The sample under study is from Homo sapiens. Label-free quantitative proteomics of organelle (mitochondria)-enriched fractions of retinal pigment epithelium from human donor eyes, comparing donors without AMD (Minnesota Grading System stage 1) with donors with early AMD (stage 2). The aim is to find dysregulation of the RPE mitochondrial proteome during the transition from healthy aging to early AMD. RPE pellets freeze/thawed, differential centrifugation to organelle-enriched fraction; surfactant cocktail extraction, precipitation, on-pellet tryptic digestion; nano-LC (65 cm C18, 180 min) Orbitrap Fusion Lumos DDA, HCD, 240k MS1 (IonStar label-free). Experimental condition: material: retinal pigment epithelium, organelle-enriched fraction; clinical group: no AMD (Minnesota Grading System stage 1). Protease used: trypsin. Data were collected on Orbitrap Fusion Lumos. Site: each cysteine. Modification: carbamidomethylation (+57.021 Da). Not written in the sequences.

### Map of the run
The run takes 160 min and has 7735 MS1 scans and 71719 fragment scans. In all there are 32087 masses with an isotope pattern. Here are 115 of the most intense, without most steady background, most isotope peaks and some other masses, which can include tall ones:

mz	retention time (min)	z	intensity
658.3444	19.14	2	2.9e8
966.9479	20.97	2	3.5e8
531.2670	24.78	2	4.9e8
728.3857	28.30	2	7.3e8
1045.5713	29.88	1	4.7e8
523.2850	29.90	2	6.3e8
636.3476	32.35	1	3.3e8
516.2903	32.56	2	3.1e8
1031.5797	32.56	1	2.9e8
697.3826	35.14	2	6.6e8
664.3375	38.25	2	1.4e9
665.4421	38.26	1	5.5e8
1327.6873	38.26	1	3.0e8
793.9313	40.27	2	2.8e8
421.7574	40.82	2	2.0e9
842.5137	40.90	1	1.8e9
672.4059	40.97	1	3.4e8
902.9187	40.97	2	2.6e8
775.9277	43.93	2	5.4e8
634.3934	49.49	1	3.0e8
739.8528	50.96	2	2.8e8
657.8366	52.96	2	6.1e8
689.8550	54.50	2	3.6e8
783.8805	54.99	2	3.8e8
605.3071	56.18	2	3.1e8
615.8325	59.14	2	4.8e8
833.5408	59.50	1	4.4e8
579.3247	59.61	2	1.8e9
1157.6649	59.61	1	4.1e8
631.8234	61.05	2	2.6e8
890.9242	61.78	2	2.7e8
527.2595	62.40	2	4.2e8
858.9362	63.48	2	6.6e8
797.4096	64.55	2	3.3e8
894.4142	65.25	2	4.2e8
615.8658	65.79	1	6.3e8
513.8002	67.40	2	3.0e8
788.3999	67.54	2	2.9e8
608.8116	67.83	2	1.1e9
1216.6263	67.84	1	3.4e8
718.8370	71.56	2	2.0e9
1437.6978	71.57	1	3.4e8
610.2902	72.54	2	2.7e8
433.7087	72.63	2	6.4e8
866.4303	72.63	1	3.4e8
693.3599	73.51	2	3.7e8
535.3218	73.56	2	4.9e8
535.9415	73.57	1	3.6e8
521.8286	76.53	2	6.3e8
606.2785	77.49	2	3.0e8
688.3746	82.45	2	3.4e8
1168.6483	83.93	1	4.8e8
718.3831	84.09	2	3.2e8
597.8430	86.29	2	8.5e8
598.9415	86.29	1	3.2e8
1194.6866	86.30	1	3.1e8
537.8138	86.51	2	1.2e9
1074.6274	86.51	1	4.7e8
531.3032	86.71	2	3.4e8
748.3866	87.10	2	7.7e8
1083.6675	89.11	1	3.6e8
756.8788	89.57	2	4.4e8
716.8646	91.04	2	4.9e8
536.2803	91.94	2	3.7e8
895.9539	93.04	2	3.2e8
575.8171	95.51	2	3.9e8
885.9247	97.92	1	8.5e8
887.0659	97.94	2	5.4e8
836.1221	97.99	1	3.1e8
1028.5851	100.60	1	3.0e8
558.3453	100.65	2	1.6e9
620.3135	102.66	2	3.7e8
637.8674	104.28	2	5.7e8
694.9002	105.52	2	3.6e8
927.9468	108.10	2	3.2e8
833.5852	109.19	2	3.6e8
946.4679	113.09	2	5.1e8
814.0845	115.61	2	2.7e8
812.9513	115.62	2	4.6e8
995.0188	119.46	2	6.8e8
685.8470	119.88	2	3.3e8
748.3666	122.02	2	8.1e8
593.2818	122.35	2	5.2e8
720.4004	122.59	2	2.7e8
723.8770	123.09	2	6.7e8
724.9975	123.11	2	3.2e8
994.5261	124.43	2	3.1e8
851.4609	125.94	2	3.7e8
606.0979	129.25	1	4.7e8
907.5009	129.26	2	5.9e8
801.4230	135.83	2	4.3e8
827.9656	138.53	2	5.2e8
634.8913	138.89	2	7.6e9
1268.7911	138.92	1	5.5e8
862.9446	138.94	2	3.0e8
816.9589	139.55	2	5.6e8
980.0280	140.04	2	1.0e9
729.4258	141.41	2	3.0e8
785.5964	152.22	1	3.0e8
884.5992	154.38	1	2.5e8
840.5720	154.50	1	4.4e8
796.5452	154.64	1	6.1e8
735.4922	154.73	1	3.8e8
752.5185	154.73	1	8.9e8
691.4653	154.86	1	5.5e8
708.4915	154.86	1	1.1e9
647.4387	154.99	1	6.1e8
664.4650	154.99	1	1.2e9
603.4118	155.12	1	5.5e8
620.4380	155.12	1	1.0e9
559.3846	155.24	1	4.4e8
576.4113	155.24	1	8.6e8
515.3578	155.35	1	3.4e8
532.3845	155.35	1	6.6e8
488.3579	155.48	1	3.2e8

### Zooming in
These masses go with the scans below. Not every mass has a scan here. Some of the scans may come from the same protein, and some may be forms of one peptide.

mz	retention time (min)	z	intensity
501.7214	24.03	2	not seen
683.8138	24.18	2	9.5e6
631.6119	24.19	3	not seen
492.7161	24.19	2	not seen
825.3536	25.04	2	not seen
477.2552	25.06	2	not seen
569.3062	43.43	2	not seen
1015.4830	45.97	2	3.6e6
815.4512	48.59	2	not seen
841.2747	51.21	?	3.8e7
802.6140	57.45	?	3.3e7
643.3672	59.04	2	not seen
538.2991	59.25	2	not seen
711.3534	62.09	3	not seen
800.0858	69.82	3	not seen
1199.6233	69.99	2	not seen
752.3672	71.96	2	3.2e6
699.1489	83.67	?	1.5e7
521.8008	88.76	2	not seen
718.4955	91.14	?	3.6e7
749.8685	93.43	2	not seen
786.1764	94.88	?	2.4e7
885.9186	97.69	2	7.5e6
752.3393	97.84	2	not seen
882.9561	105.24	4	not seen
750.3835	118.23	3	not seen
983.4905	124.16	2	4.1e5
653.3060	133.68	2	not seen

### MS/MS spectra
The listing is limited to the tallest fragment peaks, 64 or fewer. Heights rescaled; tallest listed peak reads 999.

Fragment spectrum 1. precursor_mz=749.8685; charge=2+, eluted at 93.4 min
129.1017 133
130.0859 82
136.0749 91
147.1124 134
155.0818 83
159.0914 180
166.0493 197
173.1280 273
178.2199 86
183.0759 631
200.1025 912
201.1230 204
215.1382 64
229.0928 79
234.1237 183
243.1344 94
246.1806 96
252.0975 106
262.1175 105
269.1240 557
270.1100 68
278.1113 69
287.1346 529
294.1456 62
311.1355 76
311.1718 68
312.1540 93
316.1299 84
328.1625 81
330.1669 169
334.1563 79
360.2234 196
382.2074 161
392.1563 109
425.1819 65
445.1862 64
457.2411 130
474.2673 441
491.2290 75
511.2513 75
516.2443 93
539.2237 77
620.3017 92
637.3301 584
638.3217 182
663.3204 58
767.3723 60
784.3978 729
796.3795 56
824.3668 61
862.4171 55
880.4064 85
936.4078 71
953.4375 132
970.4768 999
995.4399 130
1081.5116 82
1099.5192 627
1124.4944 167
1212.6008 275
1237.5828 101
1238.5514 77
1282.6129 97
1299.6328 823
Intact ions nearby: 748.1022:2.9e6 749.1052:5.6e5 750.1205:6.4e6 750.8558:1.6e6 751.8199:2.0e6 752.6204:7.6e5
Rank 1: AQSLEWFYNNVK - firm, 99%
Peak assignments: y1-H2O = 129.10, y1-NH3 = 130.09, Imm-Y = 136.07, y1 = 147.11, Imm-W = 159.09, int(SL-CO) = 173.13, b2-NH3 = 183.08, b2 = 200.10, int(SL) = 201.12, int(LE-CO) = 215.14, int(NN) = 229.09, int(LE) = 243.13, y2 = 246.18, b3-H2O = 269.12, b3-NH3 = 270.11, int(YN) = 278.11, b3 = 287.13, int(SLE-H2O) = 312.15, int(EW) = 316.13, int(NNV) = 328.16, int(SLE) = 330.17, int(WF) = 334.16, y3 = 360.22, b4-H2O = 382.21, int(YNN) = 392.16, int(FYN) = 425.18, y4-NH3 = 457.24, y4 = 474.27, b5-H2O = 511.25, int(SLEW) = 516.24, int(FYNN) = 539.22, y5-NH3 = 620.30, y5 = 637.33, y6-NH3 = 767.37, y6 = 784.40, y7 = 970.48, y8-H2O = 1081.51, y8 = 1099.52, y9 = 1212.60, y10-NH3 = 1282.61, y10 = 1299.63

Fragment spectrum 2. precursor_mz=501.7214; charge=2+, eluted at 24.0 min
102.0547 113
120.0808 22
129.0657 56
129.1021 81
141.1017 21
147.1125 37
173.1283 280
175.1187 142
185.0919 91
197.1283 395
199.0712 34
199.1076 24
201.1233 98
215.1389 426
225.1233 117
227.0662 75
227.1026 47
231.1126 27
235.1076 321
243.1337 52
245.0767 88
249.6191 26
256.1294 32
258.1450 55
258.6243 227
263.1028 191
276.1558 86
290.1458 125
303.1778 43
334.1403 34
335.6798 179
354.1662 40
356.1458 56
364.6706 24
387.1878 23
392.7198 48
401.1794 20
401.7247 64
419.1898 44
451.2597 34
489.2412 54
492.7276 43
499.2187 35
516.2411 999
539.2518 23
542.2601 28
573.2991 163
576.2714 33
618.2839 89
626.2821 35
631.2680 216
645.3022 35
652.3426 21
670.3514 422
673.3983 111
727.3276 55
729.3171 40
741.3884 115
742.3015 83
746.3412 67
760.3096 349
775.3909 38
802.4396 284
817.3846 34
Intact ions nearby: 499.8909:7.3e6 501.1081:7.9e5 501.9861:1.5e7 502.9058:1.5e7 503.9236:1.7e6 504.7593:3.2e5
Rank 1: EIEDPEDR - firm, 99%
Peak assignments: a1 = 102.05, y1 = 175.12, int(PE-CO) = 199.11, a2 = 215.14, b2-H2O = 225.12, int(ED-H2O) = 227.07, int(PE) = 227.10, b2 = 243.13, int(ED) = 245.08, y4-H2O^2 = 249.62, y4^2 = 258.62, y2 = 290.15, b3-H2O = 354.17, y3-H2O = 401.18, y3 = 419.19, y4-NH3 = 499.22, y4 = 516.24, y5 = 631.27, y6-H2O = 742.30, y6 = 760.31

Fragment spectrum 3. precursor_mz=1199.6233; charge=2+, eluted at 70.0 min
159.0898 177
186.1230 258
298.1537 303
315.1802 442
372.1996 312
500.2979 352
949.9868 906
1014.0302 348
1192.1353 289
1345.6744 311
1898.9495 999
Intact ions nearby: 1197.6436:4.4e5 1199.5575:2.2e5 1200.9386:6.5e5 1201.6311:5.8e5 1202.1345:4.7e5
Rank 1: GKWKPPMIDNPSYQGIWKPR - tentative, 60%
Peak assignments: Imm-W = 159.09, b2 = 186.12, int(KW) = 315.18, b3 = 372.20, b4 = 500.30, y16^2 = 949.99, y17^2 = 1014.03, y11 = 1345.67, y16 = 1898.95

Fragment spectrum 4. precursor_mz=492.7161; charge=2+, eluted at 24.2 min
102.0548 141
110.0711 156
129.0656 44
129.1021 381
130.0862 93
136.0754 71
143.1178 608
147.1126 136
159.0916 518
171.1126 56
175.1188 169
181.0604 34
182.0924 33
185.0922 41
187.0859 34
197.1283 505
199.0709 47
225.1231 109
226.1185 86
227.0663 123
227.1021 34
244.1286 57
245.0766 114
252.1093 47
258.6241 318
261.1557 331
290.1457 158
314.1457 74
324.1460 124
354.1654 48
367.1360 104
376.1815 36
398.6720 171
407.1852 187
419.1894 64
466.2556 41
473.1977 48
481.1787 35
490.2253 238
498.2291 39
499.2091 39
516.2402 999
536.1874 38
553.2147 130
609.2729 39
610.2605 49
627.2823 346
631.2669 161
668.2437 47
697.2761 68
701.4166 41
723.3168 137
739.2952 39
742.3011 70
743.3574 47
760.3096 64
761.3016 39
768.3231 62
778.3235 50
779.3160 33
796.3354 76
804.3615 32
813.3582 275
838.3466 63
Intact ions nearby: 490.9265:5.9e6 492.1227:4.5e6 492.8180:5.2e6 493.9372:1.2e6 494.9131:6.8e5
Compared with scan 2, the neutral mass is about 18.01 Da lighter. Shared peaks include scan 2's y1, y2, y3, y4, y4^2, y5 and y6. Shifted by that mass: that scan's b2 to 225.12.
Rank 1: [-18.0106]-EIEDPEDR - fair, 75%
Peak assignments: Imm-E = 102.05, y1 = 175.12, a2 = 197.13, b2 = 225.12, y4^2 = 258.62, y2 = 290.15, b3 = 354.17, y3 = 419.19, y4-H2O = 498.23, y4-NH3 = 499.21, y4 = 516.24, y5 = 631.27, y6-H2O = 742.30, y6 = 760.31

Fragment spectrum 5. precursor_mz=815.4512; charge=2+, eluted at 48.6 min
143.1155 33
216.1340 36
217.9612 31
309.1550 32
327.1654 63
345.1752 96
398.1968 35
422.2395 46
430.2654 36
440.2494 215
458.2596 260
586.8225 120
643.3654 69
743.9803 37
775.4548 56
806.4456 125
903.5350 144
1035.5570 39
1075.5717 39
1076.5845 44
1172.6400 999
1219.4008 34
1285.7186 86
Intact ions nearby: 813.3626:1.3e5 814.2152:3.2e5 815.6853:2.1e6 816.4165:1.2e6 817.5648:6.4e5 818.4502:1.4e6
Rank 1: ESKLPGDKGLVLMSR - good, 90%
Peak assignments: int(SK) = 216.13, b3-H2O = 327.17, b3 = 345.18, a4 = 430.27, b4-H2O = 440.25, b4 = 458.26, y11^2 = 586.82, y12^2 = 643.37, y7 = 775.45, parent-H2O^2 = 806.45, y8 = 903.54, y11 = 1172.64, y12 = 1285.72

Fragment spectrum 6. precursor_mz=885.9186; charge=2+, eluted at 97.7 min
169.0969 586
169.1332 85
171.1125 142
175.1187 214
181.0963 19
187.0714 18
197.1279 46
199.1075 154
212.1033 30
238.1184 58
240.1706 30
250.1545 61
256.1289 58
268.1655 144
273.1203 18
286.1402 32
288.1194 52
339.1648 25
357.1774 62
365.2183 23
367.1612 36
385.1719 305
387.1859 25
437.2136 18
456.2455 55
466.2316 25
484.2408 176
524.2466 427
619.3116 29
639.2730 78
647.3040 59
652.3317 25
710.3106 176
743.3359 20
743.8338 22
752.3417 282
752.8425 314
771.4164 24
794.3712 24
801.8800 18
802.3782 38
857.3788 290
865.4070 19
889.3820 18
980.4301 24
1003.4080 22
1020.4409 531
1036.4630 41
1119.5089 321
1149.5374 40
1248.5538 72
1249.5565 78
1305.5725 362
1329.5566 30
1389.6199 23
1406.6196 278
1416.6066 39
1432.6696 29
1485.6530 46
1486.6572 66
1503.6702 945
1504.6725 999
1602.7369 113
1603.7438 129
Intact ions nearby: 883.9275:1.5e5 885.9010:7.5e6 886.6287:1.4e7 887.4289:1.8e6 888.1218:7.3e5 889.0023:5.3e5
Rank 1: APVPTGEVYFADSFDR - firm, 99%
Peak assignments: b2 = 169.10, int(PV-CO) = 169.13, int(PT-CO) = 171.11, y1 = 175.12, int(PT-H2O) = 181.10, int(GE) = 187.07, int(PV) = 197.13, int(PT) = 199.11, int(PTG-H2O) = 238.12, a3 = 240.17, b3-H2O = 250.15, int(PTG) = 256.13, b3 = 268.17, y2-NH3 = 273.12, int(GEV) = 286.14, int(TGE) = 288.12, b4 = 365.22, int(PTGE) = 385.17, int(TGEV) = 387.19, y3 = 437.21, int(PTGEV) = 484.24, y4 = 524.25, y5 = 639.27, int(PTGEVY) = 647.30, b7 = 652.33, y6 = 710.31, y13-H2O^2 = 743.34, y13-NH3^2 = 743.83, y13^2 = 752.34, y13^2 iso1 = 752.84, y14^2 = 801.88, y7 = 857.38, y8-NH3 = 1003.41, y8 = 1020.44, y9 = 1119.51, y10 = 1248.55, y10 iso1 = 1249.56, y11 = 1305.57, y12 = 1406.62, y13-H2O = 1485.65, y13-NH3 = 1486.66, y13 = 1503.67, y13 iso1 = 1504.67, y14 = 1602.74, y14 iso1 = 1603.74

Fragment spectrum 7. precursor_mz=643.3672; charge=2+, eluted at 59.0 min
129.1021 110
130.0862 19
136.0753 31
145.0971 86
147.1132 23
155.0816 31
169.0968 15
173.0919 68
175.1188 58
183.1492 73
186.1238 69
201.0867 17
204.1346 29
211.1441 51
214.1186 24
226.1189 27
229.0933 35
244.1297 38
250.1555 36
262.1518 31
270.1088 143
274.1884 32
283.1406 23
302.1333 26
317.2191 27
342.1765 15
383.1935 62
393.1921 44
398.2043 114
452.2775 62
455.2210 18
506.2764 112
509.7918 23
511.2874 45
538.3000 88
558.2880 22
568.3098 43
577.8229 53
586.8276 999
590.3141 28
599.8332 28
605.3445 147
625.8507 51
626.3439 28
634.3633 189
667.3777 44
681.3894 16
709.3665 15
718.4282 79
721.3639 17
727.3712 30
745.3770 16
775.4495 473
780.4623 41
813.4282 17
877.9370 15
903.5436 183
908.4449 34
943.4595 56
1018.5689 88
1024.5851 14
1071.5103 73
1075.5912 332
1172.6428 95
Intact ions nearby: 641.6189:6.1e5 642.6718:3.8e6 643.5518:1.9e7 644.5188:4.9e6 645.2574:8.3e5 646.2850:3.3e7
Compared with scan 5, the neutral mass is about 344.17 Da lighter. Shared peaks include scan 5's y7, y8, y11 and y11^2.
Rank 1: LPGDKGLVLMSR - firm, 99%
Peak assignments: int(PG) = 155.08, y1 = 175.12, a2 = 183.15, int(KG) = 186.12, b2 = 211.14, int(DK) = 244.13, b3-H2O = 250.16, y2 = 262.15, int(PGD) = 270.11, b4 = 383.19, y3 = 393.19, int(PGDK) = 398.20, y8^2 = 452.28, y4 = 506.28, y9^2 = 509.79, b5 = 511.29, y10^2 = 538.30, b6 = 568.31, y11-H2O^2 = 577.82, y11^2 = 586.83, y5 = 605.34, parent-H2O^2 = 634.36, b7 = 681.39, y6 = 718.43, y7 = 775.45, b8 = 780.46, y8 = 903.54, y9 = 1018.57, b10 = 1024.59, y10 = 1075.59, y11 = 1172.64

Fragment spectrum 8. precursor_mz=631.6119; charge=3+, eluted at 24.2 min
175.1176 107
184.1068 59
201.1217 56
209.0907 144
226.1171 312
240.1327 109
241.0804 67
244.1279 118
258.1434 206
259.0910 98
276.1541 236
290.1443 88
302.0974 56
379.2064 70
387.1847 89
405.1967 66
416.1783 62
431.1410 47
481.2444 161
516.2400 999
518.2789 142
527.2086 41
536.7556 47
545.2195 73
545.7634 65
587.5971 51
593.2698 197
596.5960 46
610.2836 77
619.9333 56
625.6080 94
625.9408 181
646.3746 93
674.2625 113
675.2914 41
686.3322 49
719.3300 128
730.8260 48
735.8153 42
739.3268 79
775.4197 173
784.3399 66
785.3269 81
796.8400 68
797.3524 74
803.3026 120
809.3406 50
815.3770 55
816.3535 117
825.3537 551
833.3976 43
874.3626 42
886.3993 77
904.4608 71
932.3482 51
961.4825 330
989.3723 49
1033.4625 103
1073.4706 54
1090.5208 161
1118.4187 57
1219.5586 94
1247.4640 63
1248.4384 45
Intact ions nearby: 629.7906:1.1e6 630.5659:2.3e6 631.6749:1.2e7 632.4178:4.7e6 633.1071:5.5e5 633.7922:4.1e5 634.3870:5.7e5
Rank 1: DKGDEEEEGEEKLEEK - firm, 99%
Peak assignments: b2-H2O = 226.12, int(EE-H2O) = 241.08, b2 = 244.13, y2-H2O = 258.14, int(EE) = 259.09, y2 = 276.15, int(GDE) = 302.10, y6-H2O^2 = 379.21, y3-H2O = 387.18, y3 = 405.20, b4 = 416.18, int(GDEE) = 431.14, y8^2 = 481.24, y4 = 518.28, b5-H2O = 527.21, y9-H2O^2 = 536.76, b5 = 545.22, y9^2 = 545.76, y15^3 = 593.27, y10^2 = 610.28, parent-H2O^3 = 625.61, parent-NH3^3 = 625.94, y5 = 646.37, b6 = 674.26, y12-NH3^2 = 730.83, b13-H2O^2 = 735.82, y12^2 = 739.33, y6 = 775.42, y13^2 = 796.84, b7 = 803.30, b14^2 = 809.34, y14-H2O^2 = 816.35, y14^2 = 825.35, y7 = 904.46, b8 = 932.35, y8 = 961.48, b9 = 989.37, y9 = 1090.52, b10 = 1118.42, y10 = 1219.56, b11 = 1247.46

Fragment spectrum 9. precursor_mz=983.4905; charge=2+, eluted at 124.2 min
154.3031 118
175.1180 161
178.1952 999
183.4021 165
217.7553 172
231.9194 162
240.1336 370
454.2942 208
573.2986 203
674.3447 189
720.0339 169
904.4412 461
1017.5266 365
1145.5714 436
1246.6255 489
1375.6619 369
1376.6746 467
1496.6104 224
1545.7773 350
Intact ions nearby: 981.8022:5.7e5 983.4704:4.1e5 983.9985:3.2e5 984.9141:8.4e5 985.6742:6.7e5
Rank 1: GTVYGLETQLTELEDAAR - good, 90%
Peak assignments: y1 = 175.12, b3-H2O = 240.13, y10^2 = 573.30, y6 = 674.34, y8 = 904.44, y9 = 1017.53, y10 = 1145.57, y11 = 1246.63, y12 = 1375.66, y12 iso1 = 1376.67, y14 = 1545.78

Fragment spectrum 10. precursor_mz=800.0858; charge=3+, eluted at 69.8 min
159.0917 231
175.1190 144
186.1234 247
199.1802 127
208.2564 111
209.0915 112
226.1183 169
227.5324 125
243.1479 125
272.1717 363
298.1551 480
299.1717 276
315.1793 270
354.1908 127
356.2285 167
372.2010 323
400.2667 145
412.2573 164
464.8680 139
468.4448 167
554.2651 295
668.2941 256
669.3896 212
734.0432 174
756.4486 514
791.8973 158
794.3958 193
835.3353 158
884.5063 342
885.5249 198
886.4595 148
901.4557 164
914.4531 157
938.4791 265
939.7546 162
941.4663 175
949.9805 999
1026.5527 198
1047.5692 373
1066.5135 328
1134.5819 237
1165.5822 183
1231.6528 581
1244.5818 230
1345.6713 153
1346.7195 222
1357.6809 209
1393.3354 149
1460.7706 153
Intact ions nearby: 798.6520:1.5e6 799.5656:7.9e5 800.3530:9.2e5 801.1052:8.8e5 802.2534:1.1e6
Rank 1: GKWKPPMIDNPSYQGIWKPR - firm, 99%
Peak assignments: Imm-W = 159.09, y1 = 175.12, b2 = 186.12, y2 = 272.17, int(QGI) = 299.17, int(KW) = 315.18, b3-H2O = 354.19, b3 = 372.20, y3 = 400.27, int(PPMID) = 554.27, y6 = 756.45, y7 = 884.51, y15^2 = 901.46, y16-NH3^2 = 941.47, y16^2 = 949.98, y8 = 1047.57, y10 = 1231.65

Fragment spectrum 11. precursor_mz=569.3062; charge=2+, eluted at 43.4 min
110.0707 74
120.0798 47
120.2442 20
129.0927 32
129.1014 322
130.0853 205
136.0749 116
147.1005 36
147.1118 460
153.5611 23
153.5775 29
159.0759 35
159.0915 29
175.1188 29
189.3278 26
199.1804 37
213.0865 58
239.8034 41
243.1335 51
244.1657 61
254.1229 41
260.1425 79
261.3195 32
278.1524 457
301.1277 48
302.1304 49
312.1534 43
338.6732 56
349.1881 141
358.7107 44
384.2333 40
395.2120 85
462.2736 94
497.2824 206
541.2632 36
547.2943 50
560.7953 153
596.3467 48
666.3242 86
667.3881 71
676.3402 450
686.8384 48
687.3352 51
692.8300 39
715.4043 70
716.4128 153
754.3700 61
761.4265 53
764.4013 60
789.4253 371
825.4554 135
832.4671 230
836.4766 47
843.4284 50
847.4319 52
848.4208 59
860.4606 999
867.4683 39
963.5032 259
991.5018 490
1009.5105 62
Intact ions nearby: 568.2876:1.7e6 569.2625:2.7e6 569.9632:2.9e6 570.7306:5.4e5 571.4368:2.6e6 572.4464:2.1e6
Rank 1: NRLYELAMK - firm, 99%
Peak assignments: y1-H2O = 129.10, y1-NH3 = 130.09, Imm-Y = 136.07, y1 = 147.11, int(EL) = 243.13, b2-NH3 = 254.12, y2-H2O = 260.14, y2 = 278.15, b5^2 = 338.67, y3 = 349.19, b3 = 384.23, b6^2 = 395.21, y4 = 462.27, b4 = 547.29, parent-NH3^2 = 560.80, b5 = 676.34, y6 = 754.37, a6 = 761.43, b6 = 789.43, a7 = 832.47, b7-NH3 = 843.43, b7 = 860.46, y7 = 867.47, a8 = 963.50, b8 = 991.50

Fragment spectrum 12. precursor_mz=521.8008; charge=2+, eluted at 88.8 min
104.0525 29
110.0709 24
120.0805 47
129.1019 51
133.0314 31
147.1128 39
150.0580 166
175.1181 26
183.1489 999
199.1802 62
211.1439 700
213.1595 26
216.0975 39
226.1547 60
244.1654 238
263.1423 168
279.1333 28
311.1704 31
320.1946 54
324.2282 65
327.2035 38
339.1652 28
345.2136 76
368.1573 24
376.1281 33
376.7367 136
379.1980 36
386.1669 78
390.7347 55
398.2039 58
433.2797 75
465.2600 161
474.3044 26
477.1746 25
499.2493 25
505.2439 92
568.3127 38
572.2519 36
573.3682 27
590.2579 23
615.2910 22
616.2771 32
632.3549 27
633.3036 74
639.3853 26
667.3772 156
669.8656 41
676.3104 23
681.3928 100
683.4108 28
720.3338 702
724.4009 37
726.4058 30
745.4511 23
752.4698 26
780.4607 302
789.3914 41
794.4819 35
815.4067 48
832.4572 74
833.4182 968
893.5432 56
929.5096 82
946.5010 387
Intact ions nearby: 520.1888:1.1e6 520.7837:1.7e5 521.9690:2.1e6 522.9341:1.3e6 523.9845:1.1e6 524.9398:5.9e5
Against scan 7, the neutral mass is about 243.13 Da lighter. Recurring here: that scan's b2, b6, b7 and b8. Shifted by that mass, divided by the ion's charge: that scan's y3 to 150.06 (y1 here), y4 to 263.14 (y2 here), y10 to 832.46 (y8 here), y11 to 929.51 (y9 here), y11^2 to 465.26 (y9^2 here).
Rank 1: LPGDKGLVLM - firm, 99%
Peak assignments: Imm-M = 104.05, y1 = 150.06, a2 = 183.15, b2 = 211.14, int(LV) = 213.16, y2 = 263.14, b8^2 = 390.73, int(PGDK) = 398.20, y9^2 = 465.26, b6 = 568.31, b7 = 681.39, a8 = 752.47, b8 = 780.46, y8 = 832.46, b9 = 893.54, y9 = 929.51

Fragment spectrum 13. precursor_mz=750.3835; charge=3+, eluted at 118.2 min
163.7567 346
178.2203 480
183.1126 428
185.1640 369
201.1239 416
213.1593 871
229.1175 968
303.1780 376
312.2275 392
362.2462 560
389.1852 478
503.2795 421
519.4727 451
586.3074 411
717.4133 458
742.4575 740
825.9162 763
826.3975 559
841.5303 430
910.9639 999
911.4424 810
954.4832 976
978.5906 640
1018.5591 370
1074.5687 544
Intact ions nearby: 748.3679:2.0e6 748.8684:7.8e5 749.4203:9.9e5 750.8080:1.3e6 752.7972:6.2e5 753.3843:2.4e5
Rank 1: LDLSGLTD[-18.0106]DETEHVLQVVQR - speculative, 10% or LDLSGLTDD[-18.0106]ETEHVLQVVQR - speculative, 10% or LDLSGLT[-18.0106]DDETEHVLQVVQR - speculative, 5% or LDLSGLTDDET[-18.0106]EHVLQVVQR - speculative, 5%
Localization is not certain.
Peak assignments for the first candidate: int(VL-CO) = 185.16, a2 = 201.12, int(VL) = 213.16, b2 = 229.12, y2 = 303.18, y6 = 742.46, y14^2 = 825.92, y7 = 841.53, y16^2 = 910.96, y17^2 = 954.48, y8 = 978.59

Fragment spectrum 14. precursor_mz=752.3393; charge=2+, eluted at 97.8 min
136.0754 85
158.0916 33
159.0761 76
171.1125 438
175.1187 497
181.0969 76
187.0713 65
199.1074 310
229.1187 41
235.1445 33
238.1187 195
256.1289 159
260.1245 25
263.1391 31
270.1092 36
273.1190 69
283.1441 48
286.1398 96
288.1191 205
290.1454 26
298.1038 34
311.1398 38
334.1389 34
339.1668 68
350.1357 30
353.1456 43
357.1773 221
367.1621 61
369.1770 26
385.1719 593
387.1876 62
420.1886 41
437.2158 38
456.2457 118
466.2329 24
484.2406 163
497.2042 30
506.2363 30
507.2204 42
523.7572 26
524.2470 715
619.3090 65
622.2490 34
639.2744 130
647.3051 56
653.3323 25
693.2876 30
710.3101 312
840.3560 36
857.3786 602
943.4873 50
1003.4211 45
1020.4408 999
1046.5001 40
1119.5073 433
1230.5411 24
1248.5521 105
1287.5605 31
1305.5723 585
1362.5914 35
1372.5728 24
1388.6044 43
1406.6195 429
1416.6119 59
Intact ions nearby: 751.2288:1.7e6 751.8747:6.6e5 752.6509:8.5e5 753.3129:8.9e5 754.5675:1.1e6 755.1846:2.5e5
Compared with scan 6, this peptide measures about 267.16 Da lighter. Shared peaks include that scan's y5, y6, y7, y8, y9, y10, y11 and y12. Moved by the same mass: scan 6's b7 to 385.17 (b4 here).
Rank 1: PTGEVYFADSFDR - firm, 99%
Peak assignments: Imm-Y = 136.08, y1-NH3 = 158.09, int(TG) = 159.08, a2 = 171.11, y1 = 175.12, b2-H2O = 181.10, int(GE) = 187.07, b2 = 199.11, int(EV) = 229.12, int(VY-CO) = 235.14, b3-H2O = 238.12, b3 = 256.13, int(VY) = 263.14, int(TGE-H2O) = 270.11, y2-NH3 = 273.12, int(YF-CO) = 283.14, int(GEV) = 286.14, int(TGE) = 288.12, y2 = 290.15, int(YF) = 311.14, int(FAD) = 334.14, int(DSF) = 350.14, a4 = 357.18, b4-H2O = 367.16, b4 = 385.17, int(TGEV) = 387.19, y3-NH3 = 420.19, y3 = 437.22, a5 = 456.25, b5-H2O = 466.23, b5 = 484.24, int(YFAD) = 497.20, y4-H2O = 506.24, y4-NH3 = 507.22, y4 = 524.25, a6 = 619.31, y5-NH3 = 622.25, y5 = 639.27, b6 = 647.31, y6-NH3 = 693.29, y6 = 710.31, y7-NH3 = 840.36, y7 = 857.38, y8-NH3 = 1003.42, y8 = 1020.44, y9 = 1119.51, y10-H2O = 1230.54, y10 = 1248.55, y11-H2O = 1287.56, y11 = 1305.57, y12-H2O = 1388.60, y12 = 1406.62

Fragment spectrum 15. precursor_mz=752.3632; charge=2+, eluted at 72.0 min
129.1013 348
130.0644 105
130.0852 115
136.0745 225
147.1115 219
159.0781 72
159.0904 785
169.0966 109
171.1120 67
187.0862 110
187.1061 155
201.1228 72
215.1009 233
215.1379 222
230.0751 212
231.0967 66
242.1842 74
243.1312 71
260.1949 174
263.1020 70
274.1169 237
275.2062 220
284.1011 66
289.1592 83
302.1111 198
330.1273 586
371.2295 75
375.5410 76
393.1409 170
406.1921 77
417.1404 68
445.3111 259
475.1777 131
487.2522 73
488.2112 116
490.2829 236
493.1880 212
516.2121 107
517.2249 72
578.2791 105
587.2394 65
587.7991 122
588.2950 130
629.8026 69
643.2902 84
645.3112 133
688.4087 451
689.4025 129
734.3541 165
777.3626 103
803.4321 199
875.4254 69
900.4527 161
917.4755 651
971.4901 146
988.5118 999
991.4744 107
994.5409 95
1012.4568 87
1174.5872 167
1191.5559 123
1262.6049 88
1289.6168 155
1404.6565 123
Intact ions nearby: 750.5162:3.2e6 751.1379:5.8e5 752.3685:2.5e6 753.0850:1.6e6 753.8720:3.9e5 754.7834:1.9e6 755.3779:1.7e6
Rank 1: VDDWANDGWGLKK - firm, 99%
Peak assignments: y1-H2O = 129.10, y1-NH3 = 130.09, y1 = 147.11, Imm-W = 159.09, int(GL) = 171.11, a2 = 187.11, b2 = 215.10, int(ND) = 230.08, int(LK) = 242.18, int(DW-CO) = 274.12, y2 = 275.21, int(DW) = 302.11, b3 = 330.13, int(DDW) = 417.14, y4 = 445.31, b5 = 587.24, y10^2 = 587.80, y11^2 = 645.31, y6 = 688.41, y7 = 803.43, y8-NH3 = 900.45, y8 = 917.48, y9-NH3 = 971.49, y9 = 988.51, y10 = 1174.59, y11 = 1289.62

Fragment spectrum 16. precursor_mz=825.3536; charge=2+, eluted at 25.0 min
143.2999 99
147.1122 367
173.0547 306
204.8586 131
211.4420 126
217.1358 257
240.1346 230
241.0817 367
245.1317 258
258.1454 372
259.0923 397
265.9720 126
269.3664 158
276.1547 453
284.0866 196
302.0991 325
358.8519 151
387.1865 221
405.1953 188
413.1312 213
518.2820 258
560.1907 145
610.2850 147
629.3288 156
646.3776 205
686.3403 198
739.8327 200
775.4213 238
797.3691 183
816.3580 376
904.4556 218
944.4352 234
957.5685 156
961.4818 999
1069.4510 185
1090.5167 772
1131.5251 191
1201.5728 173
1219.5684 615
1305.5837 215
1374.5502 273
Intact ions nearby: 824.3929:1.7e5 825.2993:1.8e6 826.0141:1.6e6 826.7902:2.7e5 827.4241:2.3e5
Against scan 8, the neutral mass is about 243.12 Da lighter. Recurring here: that scan's y4, y5, y6, y7, y8, y9, y10 and y10^2. Moved by the same mass: scan 8's b4 to 173.05 (b2 here), b5 to 302.10 (b3 here), b7 to 560.19 (b5 here).
Rank 1: GDEEEEGEEKLEEK - firm, 99%
Peak assignments: y1 = 147.11, b2 = 173.05, int(EE-H2O) = 241.08, y2-H2O = 258.15, int(EE) = 259.09, y2 = 276.15, b3-H2O = 284.09, b3 = 302.10, y3-H2O = 387.19, y3 = 405.20, b4-H2O = 413.13, y4 = 518.28, b5 = 560.19, y10^2 = 610.29, y5 = 646.38, y6 = 775.42, parent-H2O^2 = 816.36, y7 = 904.46, y8 = 961.48, y9 = 1090.52, y10-H2O = 1201.57, y10 = 1219.57, b12 = 1374.55

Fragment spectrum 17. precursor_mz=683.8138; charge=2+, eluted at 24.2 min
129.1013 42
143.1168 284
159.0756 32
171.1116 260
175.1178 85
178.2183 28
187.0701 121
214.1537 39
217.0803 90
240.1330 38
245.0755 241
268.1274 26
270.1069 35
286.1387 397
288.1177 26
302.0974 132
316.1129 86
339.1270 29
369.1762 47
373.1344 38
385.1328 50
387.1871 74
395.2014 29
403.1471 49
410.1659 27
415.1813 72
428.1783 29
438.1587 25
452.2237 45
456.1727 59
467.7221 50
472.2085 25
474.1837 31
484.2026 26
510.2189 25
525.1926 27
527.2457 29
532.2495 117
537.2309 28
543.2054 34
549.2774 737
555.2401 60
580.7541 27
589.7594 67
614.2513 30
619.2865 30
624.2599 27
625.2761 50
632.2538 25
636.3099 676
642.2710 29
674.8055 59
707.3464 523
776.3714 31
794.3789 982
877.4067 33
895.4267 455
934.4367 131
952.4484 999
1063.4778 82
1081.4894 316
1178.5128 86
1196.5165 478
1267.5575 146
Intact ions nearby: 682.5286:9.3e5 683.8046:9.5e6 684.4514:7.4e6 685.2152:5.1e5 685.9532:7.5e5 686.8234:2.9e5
Rank 1: VADEGTSASPGGYR - firm, 99%
Peak assignments: a2 = 143.12, int(GT) = 159.08, b2 = 171.11, y1 = 175.12, int(AD) = 187.07, int(DE-CO) = 217.08, int(DE) = 245.08, b3-H2O = 268.13, int(EGT-H2O) = 270.11, b3 = 286.14, int(EGT) = 288.12, int(DEG) = 302.10, int(ADE) = 316.11, int(ADEG) = 373.13, a4 = 387.19, y3 = 395.20, int(DEGT) = 403.15, b4 = 415.18, y4 = 452.22, y10-H2O^2 = 467.72, b5 = 472.21, y5-NH3 = 532.25, y5 = 549.28, b6-H2O = 555.24, y12-H2O^2 = 589.76, y6-NH3 = 619.29, y13-H2O^2 = 625.28, y6 = 636.31, b7-H2O = 642.27, parent-H2O^2 = 674.81, y7 = 707.35, y8-H2O = 776.37, y8 = 794.38, y9 = 895.43, y10-H2O = 934.44, y10 = 952.45, y11-H2O = 1063.48, y11 = 1081.49, y12-H2O = 1178.51, y12 = 1196.52, y13 = 1267.56

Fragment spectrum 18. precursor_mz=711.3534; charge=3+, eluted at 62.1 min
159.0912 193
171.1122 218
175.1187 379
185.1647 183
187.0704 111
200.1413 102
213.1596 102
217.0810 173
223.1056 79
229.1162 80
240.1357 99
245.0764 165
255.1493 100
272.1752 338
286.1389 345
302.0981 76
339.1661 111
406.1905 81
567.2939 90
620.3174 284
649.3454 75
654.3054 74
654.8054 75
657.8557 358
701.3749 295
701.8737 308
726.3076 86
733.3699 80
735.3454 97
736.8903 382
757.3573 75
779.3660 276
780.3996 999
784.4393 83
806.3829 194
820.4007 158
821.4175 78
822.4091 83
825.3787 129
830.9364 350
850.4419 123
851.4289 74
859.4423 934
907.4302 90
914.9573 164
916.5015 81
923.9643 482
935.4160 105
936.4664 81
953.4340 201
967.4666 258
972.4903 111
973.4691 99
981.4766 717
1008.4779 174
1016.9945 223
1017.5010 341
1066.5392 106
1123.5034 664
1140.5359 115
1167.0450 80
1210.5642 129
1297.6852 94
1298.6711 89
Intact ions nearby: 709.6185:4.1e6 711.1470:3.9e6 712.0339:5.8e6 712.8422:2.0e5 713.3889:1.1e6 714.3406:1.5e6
Relative to scan 17, this peptide measures about 765.43 Da heavier. Shared peaks include scan 17's b2, b3 and y1.
Rank 1: VADEGTSASPGGYRAPAALWR - firm, 99%
Peak assignments: Imm-W = 159.09, b2 = 171.11, y1 = 175.12, int(AD) = 187.07, int(DE-CO) = 217.08, int(APA) = 240.14, int(DE) = 245.08, b3 = 286.14, int(DEG) = 302.10, y12-NH3^2 = 649.35, y12^2 = 657.86, y13^2 = 701.37, y13^2 iso1 = 701.87, y14^2 = 736.89, y15^2 = 780.40, y7 = 784.44, y16-NH3^2 = 822.41, y16^2 = 830.94, y17-H2O^2 = 850.44, y17^2 = 859.44, y18-H2O^2 = 914.96, y18^2 = 923.96, y19^2 = 981.48, y20-NH3^2 = 1008.48, y20^2 = 1016.99, y20^2 iso1 = 1017.50, y12-NH3 = 1297.69

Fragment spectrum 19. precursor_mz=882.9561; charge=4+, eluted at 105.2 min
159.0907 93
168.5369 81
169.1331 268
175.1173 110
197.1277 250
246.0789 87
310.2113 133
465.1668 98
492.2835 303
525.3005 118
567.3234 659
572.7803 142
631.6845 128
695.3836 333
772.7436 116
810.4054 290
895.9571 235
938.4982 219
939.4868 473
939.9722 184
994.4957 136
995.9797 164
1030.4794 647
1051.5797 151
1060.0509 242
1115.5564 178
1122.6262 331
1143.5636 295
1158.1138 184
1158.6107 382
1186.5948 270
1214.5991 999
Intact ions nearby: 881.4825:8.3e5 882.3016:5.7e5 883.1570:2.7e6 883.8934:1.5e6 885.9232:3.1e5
Rank 1: SVDRLDETNLAPVLQSPDGNWVALKDGAPPPTR - good, 90%
Peak assignments: Imm-W = 159.09, int(PV-CO) = 169.13, y1 = 175.12, int(PV) = 197.13, int(PVL) = 310.21, int(PVLQS) = 525.30, y5 = 567.32, y7 = 695.38, y8 = 810.41, y17^2 = 895.96, y9 = 938.50, y18^2 = 939.49, y19-H2O^2 = 994.50, b19-NH3^2 = 995.98, b9 = 1030.48, y10 = 1051.58, y20^2 = 1060.05, y11 = 1122.63, b10 = 1143.56, y22^2 = 1158.11, y22^2 iso1 = 1158.61, b11 = 1214.60

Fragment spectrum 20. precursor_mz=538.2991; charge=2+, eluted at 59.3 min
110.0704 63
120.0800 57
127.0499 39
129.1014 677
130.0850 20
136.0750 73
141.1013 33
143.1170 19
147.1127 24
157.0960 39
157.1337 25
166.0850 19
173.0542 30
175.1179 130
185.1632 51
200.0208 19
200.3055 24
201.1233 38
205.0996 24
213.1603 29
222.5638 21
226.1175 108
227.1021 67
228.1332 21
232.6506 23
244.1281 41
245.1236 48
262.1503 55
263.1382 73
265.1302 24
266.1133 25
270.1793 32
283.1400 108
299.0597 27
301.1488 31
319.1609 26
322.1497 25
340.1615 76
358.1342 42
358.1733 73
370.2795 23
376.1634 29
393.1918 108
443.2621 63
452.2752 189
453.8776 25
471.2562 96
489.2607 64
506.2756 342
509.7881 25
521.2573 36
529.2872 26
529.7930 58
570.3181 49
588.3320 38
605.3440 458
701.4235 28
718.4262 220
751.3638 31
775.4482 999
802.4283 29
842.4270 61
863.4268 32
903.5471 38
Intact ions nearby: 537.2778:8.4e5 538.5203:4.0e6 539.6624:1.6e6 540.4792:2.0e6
Compared with scan 7, this peptide measures about 210.14 Da lighter. Recurring here: scan 7's y3, y4, y5, y6, y7, y8, y8^2 and y9^2. Shifted by that mass: scan 7's b4 to 173.05 (b2 here), b5 to 301.15 (b3 here), b6 to 358.17 (b4 here), b7 to 471.26 (b5 here), b8 to 570.32 (b6 here).
Rank 1: GDKGLVLMSR - firm, 99%
Peak assignments: b2 = 173.05, y1 = 175.12, int(LV-CO) = 185.16, int(LV) = 213.16, int(DK) = 244.13, y2-NH3 = 245.12, y2 = 262.15, int(GLV) = 270.18, b3-H2O = 283.14, b3 = 301.15, b4-H2O = 340.16, b4 = 358.17, y3-NH3 = 376.16, y3 = 393.19, a5 = 443.26, y8^2 = 452.28, b5 = 471.26, y4 = 506.28, y9^2 = 509.79, parent-H2O^2 = 529.29, parent-NH3^2 = 529.79, b6 = 570.32, y5 = 605.34, y6 = 718.43, y7 = 775.45, y8 = 903.55

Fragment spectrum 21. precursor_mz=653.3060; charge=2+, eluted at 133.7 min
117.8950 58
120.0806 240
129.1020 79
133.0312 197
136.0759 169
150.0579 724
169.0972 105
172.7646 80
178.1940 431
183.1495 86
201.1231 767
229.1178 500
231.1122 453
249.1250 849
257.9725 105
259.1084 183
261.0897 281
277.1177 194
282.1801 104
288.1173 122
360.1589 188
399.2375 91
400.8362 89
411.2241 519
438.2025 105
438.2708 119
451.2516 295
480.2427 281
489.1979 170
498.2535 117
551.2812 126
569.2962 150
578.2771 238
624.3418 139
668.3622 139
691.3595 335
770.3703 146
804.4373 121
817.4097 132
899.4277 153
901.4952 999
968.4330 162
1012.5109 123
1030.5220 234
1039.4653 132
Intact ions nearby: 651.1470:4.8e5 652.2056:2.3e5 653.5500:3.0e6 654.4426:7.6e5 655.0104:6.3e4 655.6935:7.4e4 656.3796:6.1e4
Rank 1: DLMEPALESAVM - firm, 99%
Peak assignments: y1 = 150.06, a2 = 201.12, b2 = 229.12, y2 = 249.13, int(PAL) = 282.18, int(ESA) = 288.12, b3 = 360.16, int(EPAL) = 411.22, b4 = 489.20, int(PALES) = 498.25, b7 = 770.37, y8 = 817.41, b8 = 899.43, b9-H2O = 968.43, b10-H2O = 1039.47

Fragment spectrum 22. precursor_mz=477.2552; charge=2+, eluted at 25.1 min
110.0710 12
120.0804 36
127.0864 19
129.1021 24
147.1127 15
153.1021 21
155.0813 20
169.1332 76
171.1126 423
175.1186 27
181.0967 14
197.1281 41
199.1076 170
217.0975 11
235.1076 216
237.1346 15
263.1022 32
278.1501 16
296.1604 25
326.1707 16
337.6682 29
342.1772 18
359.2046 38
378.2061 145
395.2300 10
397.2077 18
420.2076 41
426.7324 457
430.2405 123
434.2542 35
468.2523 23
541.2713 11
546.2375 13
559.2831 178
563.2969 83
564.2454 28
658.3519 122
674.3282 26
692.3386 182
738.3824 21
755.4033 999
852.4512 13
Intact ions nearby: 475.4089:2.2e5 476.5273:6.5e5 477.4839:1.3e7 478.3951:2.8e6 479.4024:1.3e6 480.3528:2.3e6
Rank 1: TPPVEAPSR - firm, 99%
Peak assignments: int(PV-CO) = 169.13, a2 = 171.11, y1 = 175.12, b2-H2O = 181.10, int(PV) = 197.13, b2 = 199.11, b3-H2O = 278.15, b3 = 296.16, int(PVE) = 326.17, y3-NH3 = 342.18, y3 = 359.20, y7^2 = 378.21, b4 = 395.23, int(PVEA) = 397.21, y8^2 = 426.73, y4 = 430.24, parent-H2O^2 = 468.25, y5-H2O = 541.27, y5 = 559.28, y6 = 658.35, y7-NH3 = 738.38, y7 = 755.40, y8 = 852.45

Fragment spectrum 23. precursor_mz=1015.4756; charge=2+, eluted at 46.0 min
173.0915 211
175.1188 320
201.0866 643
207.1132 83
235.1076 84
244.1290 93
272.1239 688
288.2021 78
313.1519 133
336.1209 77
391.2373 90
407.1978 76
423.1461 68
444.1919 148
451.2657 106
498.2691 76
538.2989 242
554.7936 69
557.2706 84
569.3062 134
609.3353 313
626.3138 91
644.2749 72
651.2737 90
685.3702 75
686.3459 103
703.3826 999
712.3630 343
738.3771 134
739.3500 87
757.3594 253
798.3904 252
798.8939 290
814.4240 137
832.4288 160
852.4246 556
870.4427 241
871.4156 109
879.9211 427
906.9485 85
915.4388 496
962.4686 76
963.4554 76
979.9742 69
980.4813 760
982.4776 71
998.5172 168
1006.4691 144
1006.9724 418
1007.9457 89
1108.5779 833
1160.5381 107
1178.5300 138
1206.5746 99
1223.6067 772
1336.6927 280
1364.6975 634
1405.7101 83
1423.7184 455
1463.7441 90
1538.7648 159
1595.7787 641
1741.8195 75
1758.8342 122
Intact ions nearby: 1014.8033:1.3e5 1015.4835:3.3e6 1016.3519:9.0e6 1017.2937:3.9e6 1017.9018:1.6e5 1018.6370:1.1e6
Rank 1: AEAYGDSLDKQNEASYLR - firm, 99%
Peak assignments: a2 = 173.09, y1 = 175.12, b2 = 201.09, int(AY-CO) = 207.11, int(AY) = 235.11, a3 = 244.13, b3 = 272.12, y2 = 288.20, int(YGD) = 336.12, y3 = 451.27, y4 = 538.30, y9^2 = 554.79, y5 = 609.34, y12^2 = 712.36, y6 = 738.38, y14^2 = 798.39, y14^2 iso1 = 798.89, y7 = 852.42, y15-NH3^2 = 871.42, y15^2 = 879.92, y16^2 = 915.44, y8-H2O = 962.47, y8-NH3 = 963.46, y17^2 = 979.97, y8 = 980.48, parent-H2O^2 = 1006.47, parent-NH3^2 = 1006.97, y9 = 1108.58, b11-H2O = 1160.54, b11 = 1178.53, y10-NH3 = 1206.57, y10 = 1223.61, y11 = 1336.69, y12-H2O = 1405.71, y12 = 1423.72, y13 = 1538.76, y14 = 1595.78, y15-NH3 = 1741.82, y15 = 1758.83

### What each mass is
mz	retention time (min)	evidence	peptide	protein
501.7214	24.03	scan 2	EIEDPEDR	CANX
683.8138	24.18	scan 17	VADEGTSASPGGYR	MYRIP
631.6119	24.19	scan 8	DKGDEEEEGEEKLEEK	CANX
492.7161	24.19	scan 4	[-18.0106]-EIEDPEDR (uncertain)	CANX, if the peptide is right
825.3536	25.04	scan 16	GDEEEEGEEKLEEK	CANX
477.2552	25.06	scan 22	TPPVEAPSR	MYRIP
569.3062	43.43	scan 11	NRLYELAMK	MYRIP
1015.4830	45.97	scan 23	AEAYGDSLDKQNEASYLR	MYRIP
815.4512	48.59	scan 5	ESKLPGDKGLVLMSR	CANX
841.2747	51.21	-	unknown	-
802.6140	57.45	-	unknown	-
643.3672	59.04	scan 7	LPGDKGLVLMSR	CANX
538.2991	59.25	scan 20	GDKGLVLMSR	CANX
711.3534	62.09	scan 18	VADEGTSASPGGYRAPAALWR	MYRIP
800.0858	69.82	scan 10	GKWKPPMIDNPSYQGIWKPR	CANX
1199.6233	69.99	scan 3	GKWKPPMIDNPSYQGIWKPR (uncertain)	CANX, if the peptide is right
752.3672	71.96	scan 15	VDDWANDGWGLKK	CANX
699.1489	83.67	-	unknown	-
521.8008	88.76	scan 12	LPGDKGLVLM	CANX
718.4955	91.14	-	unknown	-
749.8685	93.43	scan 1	AQSLEWFYNNVK	MYRIP
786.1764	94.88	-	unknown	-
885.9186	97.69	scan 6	APVPTGEVYFADSFDR	CANX
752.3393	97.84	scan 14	PTGEVYFADSFDR	CANX
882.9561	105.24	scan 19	SVDRLDETNLAPVLQSPDGNWVALKDGAPPPTR	MYRIP
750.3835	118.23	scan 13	LDLSGLTD[-18.0106]DETEHVLQVVQR (only a guess)	MYRIP, if the peptide is right
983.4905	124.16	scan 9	GTVYGLETQLTELEDAAR	MYRIP
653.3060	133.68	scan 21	DLMEPALESAVM	MYRIP

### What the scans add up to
- Scans 1, 9, 11, 17, 18, 19, 21, 22 and 23: 9 peptides of Rab effector MyRIP (MYRIP, Q8NFW9). These scans cover residues 115-126, 209-226, 272-292, 307-315, 335-367, 585-593, 706-723 and 847-858 of its 859 residues. Scan 13 may belong here too.
- Scans 2, 5, 6, 7, 8, 10, 12, 14, 15, 16 and 20: 11 peptides of Calnexin (CANX, P27824). These scans cover residues 62-77, 111-125, 275-282, 381-400, 447-459 and 536-551 of its 592 residues. Scans 3 and 4 may belong here too.